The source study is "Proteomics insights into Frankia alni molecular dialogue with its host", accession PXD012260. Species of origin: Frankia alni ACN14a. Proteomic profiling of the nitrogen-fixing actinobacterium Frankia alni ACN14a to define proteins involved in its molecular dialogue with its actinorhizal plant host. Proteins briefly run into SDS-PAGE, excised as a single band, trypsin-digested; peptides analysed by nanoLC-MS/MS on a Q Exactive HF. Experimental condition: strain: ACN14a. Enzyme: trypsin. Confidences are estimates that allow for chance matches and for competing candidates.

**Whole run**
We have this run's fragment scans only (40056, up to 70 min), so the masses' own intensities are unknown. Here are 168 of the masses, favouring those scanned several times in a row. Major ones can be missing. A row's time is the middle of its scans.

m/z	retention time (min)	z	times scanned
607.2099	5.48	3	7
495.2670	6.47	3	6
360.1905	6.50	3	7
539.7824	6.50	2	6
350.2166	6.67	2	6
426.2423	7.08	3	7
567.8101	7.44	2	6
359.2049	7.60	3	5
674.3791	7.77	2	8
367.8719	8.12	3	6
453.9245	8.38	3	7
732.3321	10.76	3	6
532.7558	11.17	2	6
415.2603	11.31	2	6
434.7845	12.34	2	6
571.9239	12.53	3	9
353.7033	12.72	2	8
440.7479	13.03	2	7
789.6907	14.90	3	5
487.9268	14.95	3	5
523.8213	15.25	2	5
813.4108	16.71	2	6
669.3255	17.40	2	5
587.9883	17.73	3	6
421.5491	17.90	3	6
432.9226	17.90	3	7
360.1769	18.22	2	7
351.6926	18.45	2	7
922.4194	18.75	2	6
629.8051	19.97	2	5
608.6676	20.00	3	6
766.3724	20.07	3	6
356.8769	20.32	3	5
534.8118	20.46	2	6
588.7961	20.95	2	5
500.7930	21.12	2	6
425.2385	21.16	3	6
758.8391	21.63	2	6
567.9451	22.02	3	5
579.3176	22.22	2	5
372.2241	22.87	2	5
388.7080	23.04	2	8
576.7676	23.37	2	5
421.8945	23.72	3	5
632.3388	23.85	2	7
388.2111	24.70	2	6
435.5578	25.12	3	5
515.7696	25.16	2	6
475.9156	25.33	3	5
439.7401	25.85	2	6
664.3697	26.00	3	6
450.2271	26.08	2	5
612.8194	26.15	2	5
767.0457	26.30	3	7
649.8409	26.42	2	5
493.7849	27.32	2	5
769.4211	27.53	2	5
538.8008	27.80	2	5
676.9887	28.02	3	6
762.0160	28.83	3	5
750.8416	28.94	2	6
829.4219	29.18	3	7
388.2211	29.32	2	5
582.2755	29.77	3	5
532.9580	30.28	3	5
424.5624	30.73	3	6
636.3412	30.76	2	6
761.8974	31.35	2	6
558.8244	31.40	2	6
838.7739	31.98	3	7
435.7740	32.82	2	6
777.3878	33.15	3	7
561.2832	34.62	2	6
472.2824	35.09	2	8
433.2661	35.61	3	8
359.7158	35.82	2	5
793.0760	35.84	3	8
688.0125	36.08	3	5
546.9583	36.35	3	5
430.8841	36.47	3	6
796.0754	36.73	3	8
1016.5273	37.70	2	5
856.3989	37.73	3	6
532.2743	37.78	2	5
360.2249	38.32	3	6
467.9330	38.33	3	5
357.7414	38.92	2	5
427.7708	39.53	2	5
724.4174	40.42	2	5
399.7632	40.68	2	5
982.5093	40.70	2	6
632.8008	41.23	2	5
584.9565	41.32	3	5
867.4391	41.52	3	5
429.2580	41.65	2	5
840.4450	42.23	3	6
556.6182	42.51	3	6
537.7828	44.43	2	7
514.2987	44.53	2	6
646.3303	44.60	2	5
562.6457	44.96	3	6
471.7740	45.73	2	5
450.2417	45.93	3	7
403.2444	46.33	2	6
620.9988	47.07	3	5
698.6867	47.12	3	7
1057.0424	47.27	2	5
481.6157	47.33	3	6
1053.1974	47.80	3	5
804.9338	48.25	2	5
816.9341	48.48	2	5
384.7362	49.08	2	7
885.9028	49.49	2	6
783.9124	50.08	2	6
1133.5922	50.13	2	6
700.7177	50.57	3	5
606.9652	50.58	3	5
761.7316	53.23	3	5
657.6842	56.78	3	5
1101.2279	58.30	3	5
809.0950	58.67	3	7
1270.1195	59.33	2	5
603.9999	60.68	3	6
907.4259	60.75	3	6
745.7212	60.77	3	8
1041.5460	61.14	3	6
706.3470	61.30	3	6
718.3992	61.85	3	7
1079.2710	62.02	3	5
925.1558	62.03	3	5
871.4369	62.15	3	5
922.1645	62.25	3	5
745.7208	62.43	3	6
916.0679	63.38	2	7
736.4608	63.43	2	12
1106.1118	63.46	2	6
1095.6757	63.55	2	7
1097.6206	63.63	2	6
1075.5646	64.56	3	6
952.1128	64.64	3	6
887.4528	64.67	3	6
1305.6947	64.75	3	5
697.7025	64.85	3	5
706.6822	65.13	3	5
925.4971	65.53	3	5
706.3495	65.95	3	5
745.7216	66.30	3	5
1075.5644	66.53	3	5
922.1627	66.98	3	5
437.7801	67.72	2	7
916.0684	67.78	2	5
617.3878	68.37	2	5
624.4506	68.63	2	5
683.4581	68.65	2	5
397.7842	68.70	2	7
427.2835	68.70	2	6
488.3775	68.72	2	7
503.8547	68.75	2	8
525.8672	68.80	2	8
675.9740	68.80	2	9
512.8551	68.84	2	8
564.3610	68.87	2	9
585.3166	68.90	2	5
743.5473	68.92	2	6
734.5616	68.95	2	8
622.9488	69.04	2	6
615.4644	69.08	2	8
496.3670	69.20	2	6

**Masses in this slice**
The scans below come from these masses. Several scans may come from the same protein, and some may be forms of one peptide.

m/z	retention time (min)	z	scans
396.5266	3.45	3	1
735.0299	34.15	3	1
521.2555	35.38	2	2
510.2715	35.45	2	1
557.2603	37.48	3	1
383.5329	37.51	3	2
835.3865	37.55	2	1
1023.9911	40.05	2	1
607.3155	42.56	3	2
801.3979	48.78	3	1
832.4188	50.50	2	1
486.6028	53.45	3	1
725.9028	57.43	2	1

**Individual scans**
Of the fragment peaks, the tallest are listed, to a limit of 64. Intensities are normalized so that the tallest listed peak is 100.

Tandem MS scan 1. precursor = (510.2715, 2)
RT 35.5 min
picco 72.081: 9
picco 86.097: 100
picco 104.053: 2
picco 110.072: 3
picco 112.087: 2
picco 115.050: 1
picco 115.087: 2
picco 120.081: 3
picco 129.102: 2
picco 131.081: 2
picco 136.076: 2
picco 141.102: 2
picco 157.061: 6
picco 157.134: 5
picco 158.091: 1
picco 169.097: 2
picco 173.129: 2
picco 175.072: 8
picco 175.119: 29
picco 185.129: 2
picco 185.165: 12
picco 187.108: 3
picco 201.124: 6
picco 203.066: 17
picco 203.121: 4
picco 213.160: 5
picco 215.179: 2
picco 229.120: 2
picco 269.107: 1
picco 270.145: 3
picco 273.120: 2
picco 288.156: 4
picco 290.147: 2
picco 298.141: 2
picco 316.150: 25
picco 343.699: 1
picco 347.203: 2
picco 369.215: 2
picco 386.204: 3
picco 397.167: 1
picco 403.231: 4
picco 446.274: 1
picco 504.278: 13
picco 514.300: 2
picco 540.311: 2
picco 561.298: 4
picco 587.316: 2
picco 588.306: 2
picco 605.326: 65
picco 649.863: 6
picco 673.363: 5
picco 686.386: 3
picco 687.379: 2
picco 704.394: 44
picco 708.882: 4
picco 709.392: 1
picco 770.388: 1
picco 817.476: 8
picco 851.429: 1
Rank 1: SDIVTTLDR
Probability: 0.99
Also possible: none found
Protein: Uncharacterized protein (FRAAL4662, Q0RGT2)
Peak identities: 72.081 V immonium, 86.097 L/I immonium, 112.087 R-NH3 immonium, 158.091 y1-NH3, 173.129 int. VT-CO, 175.072 a2, 175.119 y1, 185.165 int. IV-CO, 201.124 int. VT, 203.066 b2, 213.160 int. IV, 229.120 int. DI, 273.120 y2-NH3, 288.156 a3, 290.147 y2, 298.141 b3-H2O, 316.150 b3, 343.699 y6-H2O^2, 386.204 y3-NH3, 403.231 y3, 504.278 y4, 587.316 y5-H2O, 605.326 y5, 686.386 y6-H2O, 704.394 y6, 817.476 y7

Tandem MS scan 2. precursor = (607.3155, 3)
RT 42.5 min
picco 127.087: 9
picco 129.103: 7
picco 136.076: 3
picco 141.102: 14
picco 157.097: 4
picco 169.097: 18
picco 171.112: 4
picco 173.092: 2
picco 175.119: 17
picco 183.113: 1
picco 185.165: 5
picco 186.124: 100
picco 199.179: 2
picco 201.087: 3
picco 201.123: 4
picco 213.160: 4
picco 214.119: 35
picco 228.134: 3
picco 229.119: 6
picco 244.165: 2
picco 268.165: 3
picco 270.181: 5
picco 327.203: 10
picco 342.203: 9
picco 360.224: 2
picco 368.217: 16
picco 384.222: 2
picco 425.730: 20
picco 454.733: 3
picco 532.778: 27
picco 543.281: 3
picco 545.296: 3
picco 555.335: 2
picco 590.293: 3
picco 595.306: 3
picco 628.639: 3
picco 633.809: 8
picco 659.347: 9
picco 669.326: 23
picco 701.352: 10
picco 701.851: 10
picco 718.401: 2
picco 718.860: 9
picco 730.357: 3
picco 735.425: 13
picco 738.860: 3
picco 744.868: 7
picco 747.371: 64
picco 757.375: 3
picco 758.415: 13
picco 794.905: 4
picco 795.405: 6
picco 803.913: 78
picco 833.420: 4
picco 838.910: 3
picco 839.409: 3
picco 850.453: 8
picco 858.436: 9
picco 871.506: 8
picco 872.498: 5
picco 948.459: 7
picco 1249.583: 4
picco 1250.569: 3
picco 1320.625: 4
Rank 1: NVLGVASDVDDYQIRR
Probability: 0.99
Also possible: none found
Protein: Uncharacterized protein (FRAAL4662, Q0RGT2)
Peak identities: 129.103 int. GV-CO, 136.076 Y immonium, 157.097 int. GV, 171.112 int. LG, 175.119 y1, 185.165 int. VL-CO, 186.124 a2, 213.160 int. VL, 214.119 b2, 228.134 int. GVA, 270.181 int. VLG, 327.203 b3, 368.217 y5^2, 384.222 b4, 425.730 y6^2, 532.778 y8^2, 555.335 y4-NH3, 590.293 y9^2, 633.809 y10^2, 669.326 y11^2, 718.401 y5-NH3, 718.860 y12^2, 735.425 y5, 738.860 y13-NH3^2, 747.371 y13^2, 794.905 y14-H2O^2, 795.405 y14-NH3^2, 803.913 y14^2, 833.420 y6-NH3, 850.453 y6, 948.459 y7-NH3, 1249.583 y10-NH3, 1320.625 y11-NH3
Probable co-eluting peptide: LDILVNNAGGVK, charge 2, m/z 606.85; its peaks: 229.119 b2, 342.203 b3, 360.224 y4, 659.347 y7, 758.415 y8, 871.506 y9

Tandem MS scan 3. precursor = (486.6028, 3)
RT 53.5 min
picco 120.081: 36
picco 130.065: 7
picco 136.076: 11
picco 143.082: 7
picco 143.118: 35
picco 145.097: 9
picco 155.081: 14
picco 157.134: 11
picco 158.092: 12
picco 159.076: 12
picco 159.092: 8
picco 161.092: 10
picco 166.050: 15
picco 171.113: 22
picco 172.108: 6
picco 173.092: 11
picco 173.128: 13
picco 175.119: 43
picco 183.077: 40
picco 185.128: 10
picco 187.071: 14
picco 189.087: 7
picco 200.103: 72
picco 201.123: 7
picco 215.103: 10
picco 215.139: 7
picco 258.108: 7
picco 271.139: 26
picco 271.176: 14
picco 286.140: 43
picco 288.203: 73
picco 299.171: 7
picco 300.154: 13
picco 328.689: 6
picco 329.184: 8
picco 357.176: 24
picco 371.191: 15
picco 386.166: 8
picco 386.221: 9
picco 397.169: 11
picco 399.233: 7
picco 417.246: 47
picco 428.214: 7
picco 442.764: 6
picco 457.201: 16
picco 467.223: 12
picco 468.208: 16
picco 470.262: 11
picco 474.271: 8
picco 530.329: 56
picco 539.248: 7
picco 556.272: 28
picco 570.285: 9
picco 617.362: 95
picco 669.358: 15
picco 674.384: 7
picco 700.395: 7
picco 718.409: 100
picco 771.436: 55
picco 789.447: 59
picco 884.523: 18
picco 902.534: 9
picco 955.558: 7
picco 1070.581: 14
Rank 1: AQAVDALATSLELR
Probability: 0.99
Also possible: none found
Protein: Uncharacterized protein (FRAAL4662, Q0RGT2)
Peak identities: 143.118 int. AV-CO, 145.097 int. AT-CO, 155.081 int. AT-H2O, 157.134 int. AL-CO, 158.092 y1-NH3, 159.076 int. DA-CO, 161.092 int. TS-CO, 171.113 int. AV, 172.108 a2, 173.092 int. AT, 173.128 int. SL-CO, 175.119 y1, 183.077 b2-NH3, 185.128 int. AL, 187.071 int. DA, 189.087 int. TS, 200.103 b2, 201.123 int. SL, 215.103 int. VD, 271.139 b3, 271.176 y2-NH3, 286.140 int. AVD, 288.203 y2, 299.171 int. QAV, 300.154 int. DAL, 357.176 int. AVDA, 371.191 int. DALA, 386.221 y7-H2O^2, 399.233 y3-H2O, 417.246 y3, 442.764 y8-H2O^2, 467.223 b5-H2O, 468.208 b5-NH3, 530.329 y4, 539.248 b6-NH3, 556.272 b6, 617.362 y5, 669.358 b7, 700.395 y6-H2O, 718.409 y6, 771.436 y7-H2O, 789.447 y7, 884.523 y8-H2O, 902.534 y8, 955.558 y9-H2O, 1070.581 y10-H2O

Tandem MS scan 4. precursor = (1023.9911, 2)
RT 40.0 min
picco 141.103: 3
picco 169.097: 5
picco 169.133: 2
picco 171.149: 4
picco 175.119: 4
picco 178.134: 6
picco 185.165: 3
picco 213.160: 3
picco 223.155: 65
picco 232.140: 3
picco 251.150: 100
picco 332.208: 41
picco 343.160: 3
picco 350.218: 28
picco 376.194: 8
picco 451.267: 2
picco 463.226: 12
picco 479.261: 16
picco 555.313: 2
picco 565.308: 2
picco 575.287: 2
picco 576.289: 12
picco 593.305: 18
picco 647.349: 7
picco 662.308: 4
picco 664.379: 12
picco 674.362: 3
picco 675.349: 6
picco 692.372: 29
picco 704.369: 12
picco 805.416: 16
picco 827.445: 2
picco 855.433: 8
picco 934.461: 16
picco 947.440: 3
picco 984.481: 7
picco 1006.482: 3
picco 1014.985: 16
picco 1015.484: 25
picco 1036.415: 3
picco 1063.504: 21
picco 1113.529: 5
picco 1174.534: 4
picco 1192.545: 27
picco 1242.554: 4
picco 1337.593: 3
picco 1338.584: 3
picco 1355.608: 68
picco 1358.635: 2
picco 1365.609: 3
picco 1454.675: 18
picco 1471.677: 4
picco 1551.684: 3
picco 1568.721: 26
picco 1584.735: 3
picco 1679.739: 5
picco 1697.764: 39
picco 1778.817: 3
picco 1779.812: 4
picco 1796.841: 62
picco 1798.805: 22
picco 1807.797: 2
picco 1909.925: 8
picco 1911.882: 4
Rank 1: HLVENVYEEETGALSGSGR
Probability: 0.99
Also possible: none found
Protein: Uncharacterized protein (FRAAL4662, Q0RGT2)
Peak identities: 175.119 y1, 185.165 int. LV-CO, 213.160 int. LV, 223.155 a2, 232.140 y2, 251.150 b2, 332.208 b3-H2O, 343.160 int. VEN, 350.218 b3, 376.194 y4, 451.267 a4, 463.226 y5, 479.261 b4, 565.308 a5, 593.305 b5, 647.349 y7, 664.379 a6, 674.362 b6-H2O, 675.349 b6-NH3, 692.372 b6, 704.369 y8, 805.416 y9, 827.445 a7, 855.433 b7, 934.461 y10, 984.481 b8, 1014.985 precursor-H2O^2, 1015.484 precursor-NH3^2, 1063.504 y11, 1113.529 b9, 1174.534 y12-H2O, 1192.545 y12, 1242.554 b10, 1337.593 y13-H2O, 1338.584 y13-NH3, 1355.608 y13, 1454.675 y14, 1471.677 b13, 1551.684 y15-NH3, 1568.721 y15, 1679.739 y16-H2O, 1697.764 y16, 1778.817 y17-H2O, 1779.812 y17-NH3, 1796.841 y17, 1798.805 b17-NH3, 1909.925 y18

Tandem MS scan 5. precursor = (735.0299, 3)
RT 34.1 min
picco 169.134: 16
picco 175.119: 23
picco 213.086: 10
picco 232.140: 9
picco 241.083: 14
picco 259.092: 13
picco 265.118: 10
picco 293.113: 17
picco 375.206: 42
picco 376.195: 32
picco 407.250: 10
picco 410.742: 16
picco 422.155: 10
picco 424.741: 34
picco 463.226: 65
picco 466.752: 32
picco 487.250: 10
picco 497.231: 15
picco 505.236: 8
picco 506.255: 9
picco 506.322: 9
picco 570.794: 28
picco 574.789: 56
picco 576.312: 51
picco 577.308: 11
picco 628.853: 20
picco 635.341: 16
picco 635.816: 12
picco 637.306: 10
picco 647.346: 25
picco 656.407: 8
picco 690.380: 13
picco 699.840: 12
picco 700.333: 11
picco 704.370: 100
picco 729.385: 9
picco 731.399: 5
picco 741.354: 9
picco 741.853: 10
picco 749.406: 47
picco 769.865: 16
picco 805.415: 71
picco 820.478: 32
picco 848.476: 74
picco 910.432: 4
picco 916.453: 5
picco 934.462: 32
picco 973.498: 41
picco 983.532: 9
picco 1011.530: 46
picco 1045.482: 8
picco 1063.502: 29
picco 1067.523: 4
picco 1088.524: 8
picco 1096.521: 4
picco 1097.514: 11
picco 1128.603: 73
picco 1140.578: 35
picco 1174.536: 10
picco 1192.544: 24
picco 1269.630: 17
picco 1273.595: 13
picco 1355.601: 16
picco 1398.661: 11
Relative to scan 4, the neutral mass is about 156.10 Da heavier. Shared peaks include that scan's y5, y7, y8, y9, y10, y11, y12 and y13. Moved by the same mass: that scan's b2 to 407.250 (b3 here), b3 to 506.322 (b4 here), b5 to 749.406 (b6 here), b6 to 848.476 (b7 here), b7 to 1011.530 (b8 here).
Rank 1: RHLVENVYEEETGALSGSGR
Probability: 0.99
Also possible: none found
Protein: Uncharacterized protein (FRAAL4662, Q0RGT2)
Peak identities: 175.119 y1, 232.140 y2, 241.083 int. EE-H2O, 259.092 int. EE, 265.118 int. YE-CO, 293.113 int. YE, 375.206 b6^2, 376.195 y4, 407.250 b3, 422.155 int. YEE, 424.741 b7^2, 463.226 y5, 506.322 b4, 570.794 b9^2, 576.312 y6, 637.306 y18^3, 647.346 y7, 699.840 b11^2, 704.370 y8, 731.399 b6-H2O, 741.354 b12-H2O^2, 741.853 b12-NH3^2, 749.406 b6, 769.865 b13-H2O^2, 805.415 y9, 820.478 a7, 848.476 b7, 916.453 y10-H2O, 934.462 y10, 1011.530 b8, 1045.482 y11-H2O, 1063.502 y11, 1140.578 b9, 1174.536 y12-H2O, 1192.544 y12, 1269.630 b10, 1355.601 y13, 1398.661 b11

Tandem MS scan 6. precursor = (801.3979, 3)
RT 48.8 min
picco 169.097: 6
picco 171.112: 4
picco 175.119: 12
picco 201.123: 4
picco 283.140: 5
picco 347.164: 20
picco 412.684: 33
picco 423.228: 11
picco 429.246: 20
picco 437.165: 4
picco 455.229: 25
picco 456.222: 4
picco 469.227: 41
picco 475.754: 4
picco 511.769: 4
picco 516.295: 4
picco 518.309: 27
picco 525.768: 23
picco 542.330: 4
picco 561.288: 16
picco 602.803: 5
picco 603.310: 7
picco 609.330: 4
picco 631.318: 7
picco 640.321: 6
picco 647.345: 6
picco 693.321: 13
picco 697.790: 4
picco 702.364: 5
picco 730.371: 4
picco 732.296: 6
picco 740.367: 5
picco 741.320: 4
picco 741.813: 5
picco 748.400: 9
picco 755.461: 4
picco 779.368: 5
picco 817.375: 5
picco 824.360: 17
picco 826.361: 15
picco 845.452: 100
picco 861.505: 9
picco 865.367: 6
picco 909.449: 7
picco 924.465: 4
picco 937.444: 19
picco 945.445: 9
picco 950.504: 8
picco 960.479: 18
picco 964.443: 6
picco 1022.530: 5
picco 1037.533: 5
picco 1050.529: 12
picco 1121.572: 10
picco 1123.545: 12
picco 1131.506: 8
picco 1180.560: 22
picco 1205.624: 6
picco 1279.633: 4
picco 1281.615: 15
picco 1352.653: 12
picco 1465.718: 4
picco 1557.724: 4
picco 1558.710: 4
Rank 1: HRHFDMILATGYDPTEPVFR
Probability: 0.99
Also possible: none found
Protein: Uncharacterized protein (FRAAL4662, Q0RGT2)
Peak identities: 175.119 y1, 347.164 b5^2, 412.684 b6^2, 423.228 y7^2, 437.165 int. TGYD, 469.227 b7^2, 518.309 y4, 525.768 b8^2, 561.288 b9^2, 602.803 b10-H2O^2, 631.318 b11-H2O^2, 640.321 b11^2, 647.345 y5, 693.321 b5, 748.400 y6, 779.368 b13^2, 824.360 b6, 845.452 y7, 909.449 a7, 937.444 b7, 960.479 y8, 1022.530 a8, 1050.529 b8, 1121.572 b9, 1123.545 y9, 1180.560 y10, 1279.633 b11, 1281.615 y11, 1352.653 y12, 1465.718 y13, 1557.724 b13
Probable co-eluting peptide: ELDLGEGADGEPIMR, charge 2, m/z 801.38; its peaks: 516.295 y4, 702.364 y6, 945.445 y9, 1131.506 y11

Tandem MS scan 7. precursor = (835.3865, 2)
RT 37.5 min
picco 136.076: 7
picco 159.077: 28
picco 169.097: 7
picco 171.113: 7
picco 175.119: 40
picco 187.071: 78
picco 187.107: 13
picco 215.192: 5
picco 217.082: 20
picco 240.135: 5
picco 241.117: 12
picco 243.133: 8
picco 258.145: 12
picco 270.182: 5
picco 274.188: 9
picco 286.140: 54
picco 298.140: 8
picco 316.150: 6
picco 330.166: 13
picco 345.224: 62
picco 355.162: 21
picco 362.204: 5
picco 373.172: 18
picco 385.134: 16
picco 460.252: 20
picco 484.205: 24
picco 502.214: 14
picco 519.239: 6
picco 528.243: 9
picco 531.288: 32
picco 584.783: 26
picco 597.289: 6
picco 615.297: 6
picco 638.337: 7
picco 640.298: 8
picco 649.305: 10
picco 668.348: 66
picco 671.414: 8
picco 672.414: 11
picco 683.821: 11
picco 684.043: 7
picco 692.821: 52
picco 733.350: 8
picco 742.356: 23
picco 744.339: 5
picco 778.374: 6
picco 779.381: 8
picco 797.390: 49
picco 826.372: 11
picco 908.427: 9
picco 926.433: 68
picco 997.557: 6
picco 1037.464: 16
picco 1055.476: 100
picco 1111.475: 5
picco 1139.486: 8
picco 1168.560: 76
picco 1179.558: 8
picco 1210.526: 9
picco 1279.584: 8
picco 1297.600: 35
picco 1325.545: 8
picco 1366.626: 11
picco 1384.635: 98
Rank 1: DAVSELEEEHADAVR
Probability: 0.99
Also possible: none found
Protein: Uncharacterized protein (FRAAL4662, Q0RGT2)
Peak identities: 159.077 a2, 169.097 int. VS-H2O, 171.113 int. AV, 175.119 y1, 187.071 b2, 187.107 int. VS, 217.082 int. SE, 243.133 int. EL, 258.145 a3, 274.188 y2, 286.140 b3, 298.140 int. VSE-H2O, 316.150 int. VSE, 330.166 int. SEL, 345.224 y3, 355.162 b4-H2O, 373.172 b4, 460.252 y4, 484.205 b5-H2O, 502.214 b5, 519.239 y9-H2O^2, 528.243 y9^2, 531.288 y5, 584.783 y10^2, 597.289 b6-H2O, 615.297 b6, 640.298 y11-H2O^2, 649.305 y11^2, 668.348 y6, 683.821 y12-H2O^2, 692.821 y12^2, 733.350 y13-H2O^2, 742.356 y13^2, 744.339 b7, 779.381 y7-H2O, 797.390 y7, 908.427 y8-H2O, 926.433 y8, 1037.464 y9-H2O, 1055.476 y9, 1139.486 b10, 1168.560 y10, 1210.526 b11, 1279.584 y11-H2O, 1297.600 y11, 1325.545 b12, 1366.626 y12-H2O, 1384.635 y12

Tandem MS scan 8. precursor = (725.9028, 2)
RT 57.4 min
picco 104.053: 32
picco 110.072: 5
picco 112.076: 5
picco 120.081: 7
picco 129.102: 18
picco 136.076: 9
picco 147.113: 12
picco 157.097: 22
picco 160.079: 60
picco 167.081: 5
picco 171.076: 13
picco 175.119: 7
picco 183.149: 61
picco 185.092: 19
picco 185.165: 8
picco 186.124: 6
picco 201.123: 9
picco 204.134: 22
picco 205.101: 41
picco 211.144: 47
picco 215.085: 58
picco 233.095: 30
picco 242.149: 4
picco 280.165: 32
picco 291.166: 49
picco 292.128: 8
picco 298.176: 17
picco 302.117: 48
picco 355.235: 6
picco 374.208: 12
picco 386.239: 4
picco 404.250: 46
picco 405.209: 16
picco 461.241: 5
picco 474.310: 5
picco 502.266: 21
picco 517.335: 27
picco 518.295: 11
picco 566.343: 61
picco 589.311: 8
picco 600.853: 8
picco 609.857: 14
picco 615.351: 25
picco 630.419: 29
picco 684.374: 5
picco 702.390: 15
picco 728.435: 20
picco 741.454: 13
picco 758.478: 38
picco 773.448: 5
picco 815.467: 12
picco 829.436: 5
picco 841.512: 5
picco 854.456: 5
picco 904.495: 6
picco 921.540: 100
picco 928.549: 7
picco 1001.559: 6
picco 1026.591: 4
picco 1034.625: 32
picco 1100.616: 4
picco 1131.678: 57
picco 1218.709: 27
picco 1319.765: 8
Rank 1: MTSPLYQLILSGK
Probability: 0.99
Also possible: none found
Protein: Uncharacterized protein (FRAAL4662, Q0RGT2)
Peak identities: 104.053 M immonium, 129.102 y1-H2O, 136.076 Y immonium, 147.113 y1, 157.097 int. SP-CO, 167.081 int. SP-H2O, 183.149 int. PL-CO, 185.092 int. SP, 186.124 y2-H2O, 201.123 int. LS, 204.134 y2, 205.101 a2, 211.144 int. PL, 215.085 b2-H2O, 233.095 b2, 242.149 int. QL, 280.165 int. SPL-H2O, 291.166 y3, 292.128 int. YQ, 298.176 int. SPL, 302.117 b3-H2O, 355.235 int. QLI, 374.208 int. PLY, 386.239 y4-H2O, 404.250 y4, 461.241 int. SPLY, 502.266 int. PLYQ, 517.335 y5, 518.295 int. LYQL, 566.343 y10^2, 600.853 y11-H2O^2, 609.857 y11^2, 615.351 int. PLYQL, 630.419 y6, 728.435 int. PLYQLI, 741.454 y7-NH3, 758.478 y7, 921.540 y8, 1034.625 y9, 1131.678 y10, 1218.709 y11, 1319.765 y12

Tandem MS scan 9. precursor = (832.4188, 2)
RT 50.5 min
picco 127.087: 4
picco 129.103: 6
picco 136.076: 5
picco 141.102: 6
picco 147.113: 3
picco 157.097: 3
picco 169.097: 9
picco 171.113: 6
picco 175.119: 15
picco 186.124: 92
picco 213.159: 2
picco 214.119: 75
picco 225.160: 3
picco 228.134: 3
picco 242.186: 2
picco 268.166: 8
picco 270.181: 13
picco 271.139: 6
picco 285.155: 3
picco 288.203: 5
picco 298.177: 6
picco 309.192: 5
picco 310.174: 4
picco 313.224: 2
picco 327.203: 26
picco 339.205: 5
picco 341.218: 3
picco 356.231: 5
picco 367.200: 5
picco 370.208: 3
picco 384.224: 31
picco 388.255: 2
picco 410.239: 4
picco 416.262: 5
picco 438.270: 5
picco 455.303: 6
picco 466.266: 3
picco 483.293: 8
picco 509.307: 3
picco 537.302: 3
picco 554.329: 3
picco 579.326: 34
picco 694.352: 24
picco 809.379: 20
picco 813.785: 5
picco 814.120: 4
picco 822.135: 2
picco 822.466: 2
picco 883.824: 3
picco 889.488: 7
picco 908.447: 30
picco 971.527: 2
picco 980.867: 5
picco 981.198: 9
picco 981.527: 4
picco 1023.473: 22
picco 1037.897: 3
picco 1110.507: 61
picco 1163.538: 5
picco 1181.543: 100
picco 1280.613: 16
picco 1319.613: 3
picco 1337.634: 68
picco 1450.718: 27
Against scan 2, this peptide measures about 156.10 Da lighter. Shared peaks include that scan's b2, b3, b4 and y1. Moved by the same mass: scan 2's y5 to 579.326 (y4 here), y6 to 694.352 (y5 here).
Rank 1: NVLGVASDVDDYQIR
Probability: 0.99
Also possible: none found
Protein: Uncharacterized protein (FRAAL4662, Q0RGT2)
Peak identities: 129.103 int. GV-CO, 136.076 Y immonium, 157.097 int. GV, 171.113 int. LG, 175.119 y1, 186.124 a2, 213.159 int. VL, 214.119 b2, 228.134 int. GVA, 270.181 int. VLG, 288.203 y2, 309.192 b3-H2O, 310.174 b3-NH3, 327.203 b3, 341.218 int. LGVA, 356.231 a4, 367.200 b4-NH3, 384.224 b4, 416.262 y3, 466.266 b5-NH3, 483.293 b5, 537.302 b6-NH3, 554.329 b6, 579.326 y4, 694.352 y5, 809.379 y6, 908.447 y7, 1023.473 y8, 1110.507 y9, 1163.538 y10-H2O, 1181.543 y10, 1280.613 y11, 1319.613 y12-H2O, 1337.634 y12, 1450.718 y13

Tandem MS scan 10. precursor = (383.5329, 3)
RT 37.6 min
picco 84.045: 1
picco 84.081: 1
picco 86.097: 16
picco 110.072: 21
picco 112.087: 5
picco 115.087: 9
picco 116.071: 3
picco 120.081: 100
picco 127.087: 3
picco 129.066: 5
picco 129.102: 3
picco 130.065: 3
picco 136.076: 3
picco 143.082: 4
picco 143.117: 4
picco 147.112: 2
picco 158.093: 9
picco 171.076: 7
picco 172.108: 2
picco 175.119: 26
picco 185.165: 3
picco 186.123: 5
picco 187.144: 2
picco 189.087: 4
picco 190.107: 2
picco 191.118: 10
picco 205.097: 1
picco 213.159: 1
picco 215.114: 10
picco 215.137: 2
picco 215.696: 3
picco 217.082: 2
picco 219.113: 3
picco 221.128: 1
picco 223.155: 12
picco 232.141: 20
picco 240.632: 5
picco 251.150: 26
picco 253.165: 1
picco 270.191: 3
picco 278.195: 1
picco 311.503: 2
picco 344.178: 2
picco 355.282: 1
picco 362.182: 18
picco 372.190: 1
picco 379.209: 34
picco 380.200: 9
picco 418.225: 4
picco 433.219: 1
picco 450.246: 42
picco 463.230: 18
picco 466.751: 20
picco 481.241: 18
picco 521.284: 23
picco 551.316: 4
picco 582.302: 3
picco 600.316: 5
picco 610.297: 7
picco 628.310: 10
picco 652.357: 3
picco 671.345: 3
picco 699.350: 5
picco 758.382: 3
Rank 1: HLETFAAFGR
Probability: 0.99
Also possible: none found
Protein: Uncharacterized protein (FRAAL4662, Q0RGT2)
Peak identities: 84.045 E-H2O immonium, 86.097 L/I immonium, 110.072 H immonium, 112.087 R-NH3 immonium, 115.087 int. AA-CO, 120.081 F immonium, 143.082 int. AA, 158.093 y1-NH3, 175.119 y1, 190.107 y3^2, 191.118 int. FA-CO, 205.097 int. FG, 215.114 y2-NH3, 219.113 int. FA, 223.155 a2, 232.141 y2, 251.150 b2, 362.182 b3-H2O, 379.209 y3, 433.219 y4-NH3, 450.246 y4, 463.230 b4-H2O, 481.241 b4, 521.284 y5, 600.316 a5, 610.297 b5-H2O, 628.310 b5, 699.350 b6

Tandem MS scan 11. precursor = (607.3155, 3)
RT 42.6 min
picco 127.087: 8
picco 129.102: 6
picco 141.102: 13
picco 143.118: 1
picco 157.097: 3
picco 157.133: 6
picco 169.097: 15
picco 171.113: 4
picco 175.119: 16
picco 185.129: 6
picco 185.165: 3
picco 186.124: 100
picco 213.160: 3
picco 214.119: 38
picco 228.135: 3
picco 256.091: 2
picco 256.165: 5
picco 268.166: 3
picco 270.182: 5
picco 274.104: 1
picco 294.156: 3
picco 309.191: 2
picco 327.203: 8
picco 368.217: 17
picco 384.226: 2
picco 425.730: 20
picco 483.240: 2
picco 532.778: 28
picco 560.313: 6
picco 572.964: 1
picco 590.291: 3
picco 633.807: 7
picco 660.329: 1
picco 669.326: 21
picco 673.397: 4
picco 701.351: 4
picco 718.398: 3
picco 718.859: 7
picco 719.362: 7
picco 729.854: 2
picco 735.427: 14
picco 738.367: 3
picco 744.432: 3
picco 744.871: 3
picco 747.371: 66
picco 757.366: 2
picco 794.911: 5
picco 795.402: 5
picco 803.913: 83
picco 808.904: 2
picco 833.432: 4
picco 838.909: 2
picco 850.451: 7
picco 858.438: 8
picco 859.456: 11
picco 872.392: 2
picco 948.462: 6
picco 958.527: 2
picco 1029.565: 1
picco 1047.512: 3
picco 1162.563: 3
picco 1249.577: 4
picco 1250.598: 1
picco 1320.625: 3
The same precursor as scan 2 and at about the same time. The peaks in common include that scan's y6^2, y8^2, y9^2, y10^2, y11^2, y12^2, y13^2 and y14^2.
Rank 1: NVLGVASDVDDYQIRR
Probability: 0.99
Also possible: none found
Protein: Uncharacterized protein (FRAAL4662, Q0RGT2)
Peak identities: 129.102 int. GV-CO, 143.118 int. LG-CO, 157.097 int. GV, 171.113 int. LG, 175.119 y1, 185.165 int. VL-CO, 186.124 a2, 213.160 int. VL, 214.119 b2, 228.135 int. GVA, 256.091 int. ASD-H2O, 270.182 int. VLG, 274.104 int. ASD, 309.191 b3-H2O, 327.203 b3, 368.217 y5^2, 384.226 b4, 425.730 y6^2, 483.240 y7^2, 532.778 y8^2, 590.291 y9^2, 633.807 y10^2, 669.326 y11^2, 718.398 y5-NH3, 718.859 y12^2, 719.362 y12^2 isotope, 735.427 y5, 747.371 y13^2, 794.911 y14-H2O^2, 795.402 y14-NH3^2, 803.913 y14^2, 833.432 y6-NH3, 850.451 y6, 948.462 y7-NH3, 1047.512 y8-NH3, 1249.577 y10-NH3, 1320.625 y11-NH3

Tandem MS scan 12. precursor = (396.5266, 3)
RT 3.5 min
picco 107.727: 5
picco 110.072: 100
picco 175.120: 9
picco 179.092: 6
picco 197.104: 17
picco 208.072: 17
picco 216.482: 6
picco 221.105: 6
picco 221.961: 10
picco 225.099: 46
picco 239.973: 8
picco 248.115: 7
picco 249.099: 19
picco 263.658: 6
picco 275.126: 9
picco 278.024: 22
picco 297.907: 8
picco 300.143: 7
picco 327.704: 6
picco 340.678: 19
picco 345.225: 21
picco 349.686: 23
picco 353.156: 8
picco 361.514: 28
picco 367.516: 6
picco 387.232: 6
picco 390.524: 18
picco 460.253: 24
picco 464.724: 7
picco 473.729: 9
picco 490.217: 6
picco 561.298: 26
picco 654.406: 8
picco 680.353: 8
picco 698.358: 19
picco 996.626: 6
Rank 1: SHQHHTDVAR
Probability: 0.99
Also possible: none found
Protein: Ribonuclease VapC (vapC, Q0RU60)
Peak identities: 110.072 H immonium, 175.120 y1, 197.104 a2, 225.099 b2, 275.126 int. HH, 340.678 y6-H2O^2, 345.225 y3, 349.686 y6^2, 353.156 b3, 367.516 y9^3, 390.524 precursor-H2O^3, 460.253 y4, 473.729 y8-NH3^2, 490.217 b4, 561.298 y5, 680.353 y6-H2O, 698.358 y6

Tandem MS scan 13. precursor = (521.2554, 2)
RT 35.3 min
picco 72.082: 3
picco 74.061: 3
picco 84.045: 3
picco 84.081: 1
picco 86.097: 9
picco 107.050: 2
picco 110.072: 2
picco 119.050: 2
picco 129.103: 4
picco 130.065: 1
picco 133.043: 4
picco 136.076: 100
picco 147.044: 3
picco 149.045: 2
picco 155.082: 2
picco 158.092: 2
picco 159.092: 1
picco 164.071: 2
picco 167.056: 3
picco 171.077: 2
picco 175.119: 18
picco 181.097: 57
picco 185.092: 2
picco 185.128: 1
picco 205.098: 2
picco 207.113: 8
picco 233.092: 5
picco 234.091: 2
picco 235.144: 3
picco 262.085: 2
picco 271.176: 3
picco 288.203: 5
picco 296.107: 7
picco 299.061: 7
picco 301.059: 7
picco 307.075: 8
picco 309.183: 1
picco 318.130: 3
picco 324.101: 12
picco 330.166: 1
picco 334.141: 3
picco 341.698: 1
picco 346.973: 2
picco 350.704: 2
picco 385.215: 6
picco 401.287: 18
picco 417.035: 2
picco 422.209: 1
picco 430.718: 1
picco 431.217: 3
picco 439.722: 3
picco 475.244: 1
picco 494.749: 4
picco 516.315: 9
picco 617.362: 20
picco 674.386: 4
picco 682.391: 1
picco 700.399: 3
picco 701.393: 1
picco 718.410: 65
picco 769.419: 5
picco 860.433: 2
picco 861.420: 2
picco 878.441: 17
Rank 1: YC[+57.0215]TTDILR
Probability: 0.99
Also possible: none found
Protein: Uncharacterized protein (FRAAL4662, Q0RGT2)
Peak identities: 74.061 T immonium, 86.097 L/I immonium, 133.043 C(cam) immonium, 136.076 Y immonium, 158.092 y1-NH3, 175.119 y1, 234.091 int. C[+57.0215]T-CO, 262.085 int. C[+57.0215]T, 271.176 y2-NH3, 288.203 y2, 296.107 a2, 309.183 y5^2, 318.130 int. TTD, 324.101 b2, 330.166 int. TDI, 350.704 y6-H2O^2, 401.287 y3, 430.718 y7-H2O^2, 431.217 int. TTDI, 439.722 y7^2, 516.315 y4, 617.362 y5, 700.399 y6-H2O, 718.410 y6, 860.433 y7-H2O, 861.420 y7-NH3, 878.441 y7

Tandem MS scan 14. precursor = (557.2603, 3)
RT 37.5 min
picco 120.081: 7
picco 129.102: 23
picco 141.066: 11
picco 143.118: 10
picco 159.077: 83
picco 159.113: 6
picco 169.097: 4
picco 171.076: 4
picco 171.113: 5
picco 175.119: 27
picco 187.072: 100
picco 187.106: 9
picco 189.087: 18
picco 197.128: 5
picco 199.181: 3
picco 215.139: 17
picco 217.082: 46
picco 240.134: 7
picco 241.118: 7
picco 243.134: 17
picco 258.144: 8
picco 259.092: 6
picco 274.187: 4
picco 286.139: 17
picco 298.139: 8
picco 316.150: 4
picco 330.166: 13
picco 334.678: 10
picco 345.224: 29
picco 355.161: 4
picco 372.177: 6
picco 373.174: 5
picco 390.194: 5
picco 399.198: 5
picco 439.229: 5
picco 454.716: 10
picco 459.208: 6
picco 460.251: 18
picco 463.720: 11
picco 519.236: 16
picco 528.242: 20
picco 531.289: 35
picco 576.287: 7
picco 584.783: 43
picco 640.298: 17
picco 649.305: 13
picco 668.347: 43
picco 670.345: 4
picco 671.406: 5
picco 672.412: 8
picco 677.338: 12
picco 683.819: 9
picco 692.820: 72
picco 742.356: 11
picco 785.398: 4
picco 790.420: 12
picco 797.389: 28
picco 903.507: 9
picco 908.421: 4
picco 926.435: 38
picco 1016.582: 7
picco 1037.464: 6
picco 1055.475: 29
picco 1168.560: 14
The same neutral mass as scan 7, in a different charge state and at about the same time. Shared peaks include that scan's y8, y9, y9^2, y10, y10^2, y11^2, y12^2 and y13^2.
Rank 1: DAVSELEEEHADAVR
Probability: 0.99
Also possible: none found
Protein: Uncharacterized protein (FRAAL4662, Q0RGT2)
Peak identities: 143.118 int. AV-CO, 159.077 a2, 159.113 int. VS-CO, 169.097 int. VS-H2O, 171.113 int. AV, 175.119 y1, 187.072 b2, 187.106 int. VS, 189.087 int. SE-CO, 215.139 int. EL-CO, 217.082 int. SE, 243.134 int. EL, 258.144 a3, 259.092 int. EE, 274.187 y2, 286.139 b3, 298.139 int. VSE-H2O, 316.150 int. VSE, 330.166 int. SEL, 334.678 y6^2, 345.224 y3, 355.161 b4-H2O, 372.177 int. ELE, 373.174 b4, 390.194 y7-H2O^2, 399.198 y7^2, 454.716 y8-H2O^2, 459.208 int. SELE, 460.251 y4, 463.720 y8^2, 519.236 y9-H2O^2, 528.242 y9^2, 531.289 y5, 584.783 y10^2, 640.298 y11-H2O^2, 649.305 y11^2, 668.347 y6, 683.819 y12-H2O^2, 692.820 y12^2, 742.356 y13^2, 797.389 y7, 908.421 y8-H2O, 926.435 y8, 1037.464 y9-H2O, 1055.475 y9, 1168.560 y10

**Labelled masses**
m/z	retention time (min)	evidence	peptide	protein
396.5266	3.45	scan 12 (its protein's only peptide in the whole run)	SHQHHTDVAR	vapC (rests on one peptide)
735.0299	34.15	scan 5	RHLVENVYEEETGALSGSGR	Uncharacterized protein (Q0RGT2)
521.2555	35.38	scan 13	YC[+57.0215]TTDILR	Uncharacterized protein (Q0RGT2)
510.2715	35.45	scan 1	SDIVTTLDR	Uncharacterized protein (Q0RGT2)
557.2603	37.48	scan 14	DAVSELEEEHADAVR	Uncharacterized protein (Q0RGT2)
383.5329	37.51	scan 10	HLETFAAFGR	Uncharacterized protein (Q0RGT2)
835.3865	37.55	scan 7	DAVSELEEEHADAVR	Uncharacterized protein (Q0RGT2)
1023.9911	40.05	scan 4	HLVENVYEEETGALSGSGR	Uncharacterized protein (Q0RGT2)
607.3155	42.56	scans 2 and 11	NVLGVASDVDDYQIRR	Uncharacterized protein (Q0RGT2)
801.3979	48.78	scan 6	HRHFDMILATGYDPTEPVFR	Uncharacterized protein (Q0RGT2)
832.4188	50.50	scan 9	NVLGVASDVDDYQIR	Uncharacterized protein (Q0RGT2)
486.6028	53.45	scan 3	AQAVDALATSLELR	Uncharacterized protein (Q0RGT2)
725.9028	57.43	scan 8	MTSPLYQLILSGK	Uncharacterized protein (Q0RGT2)

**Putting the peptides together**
- Scans 1, 2, 3, 4, 5, 6, 7, 8, 9, 10, 11, 13 and 14: 11 peptides of Uncharacterized protein (FRAAL4662, Q0RGT2). These scans cover residues 2-10, 18-30, 53-97, 187-201 and 207-248 of its 251 residues.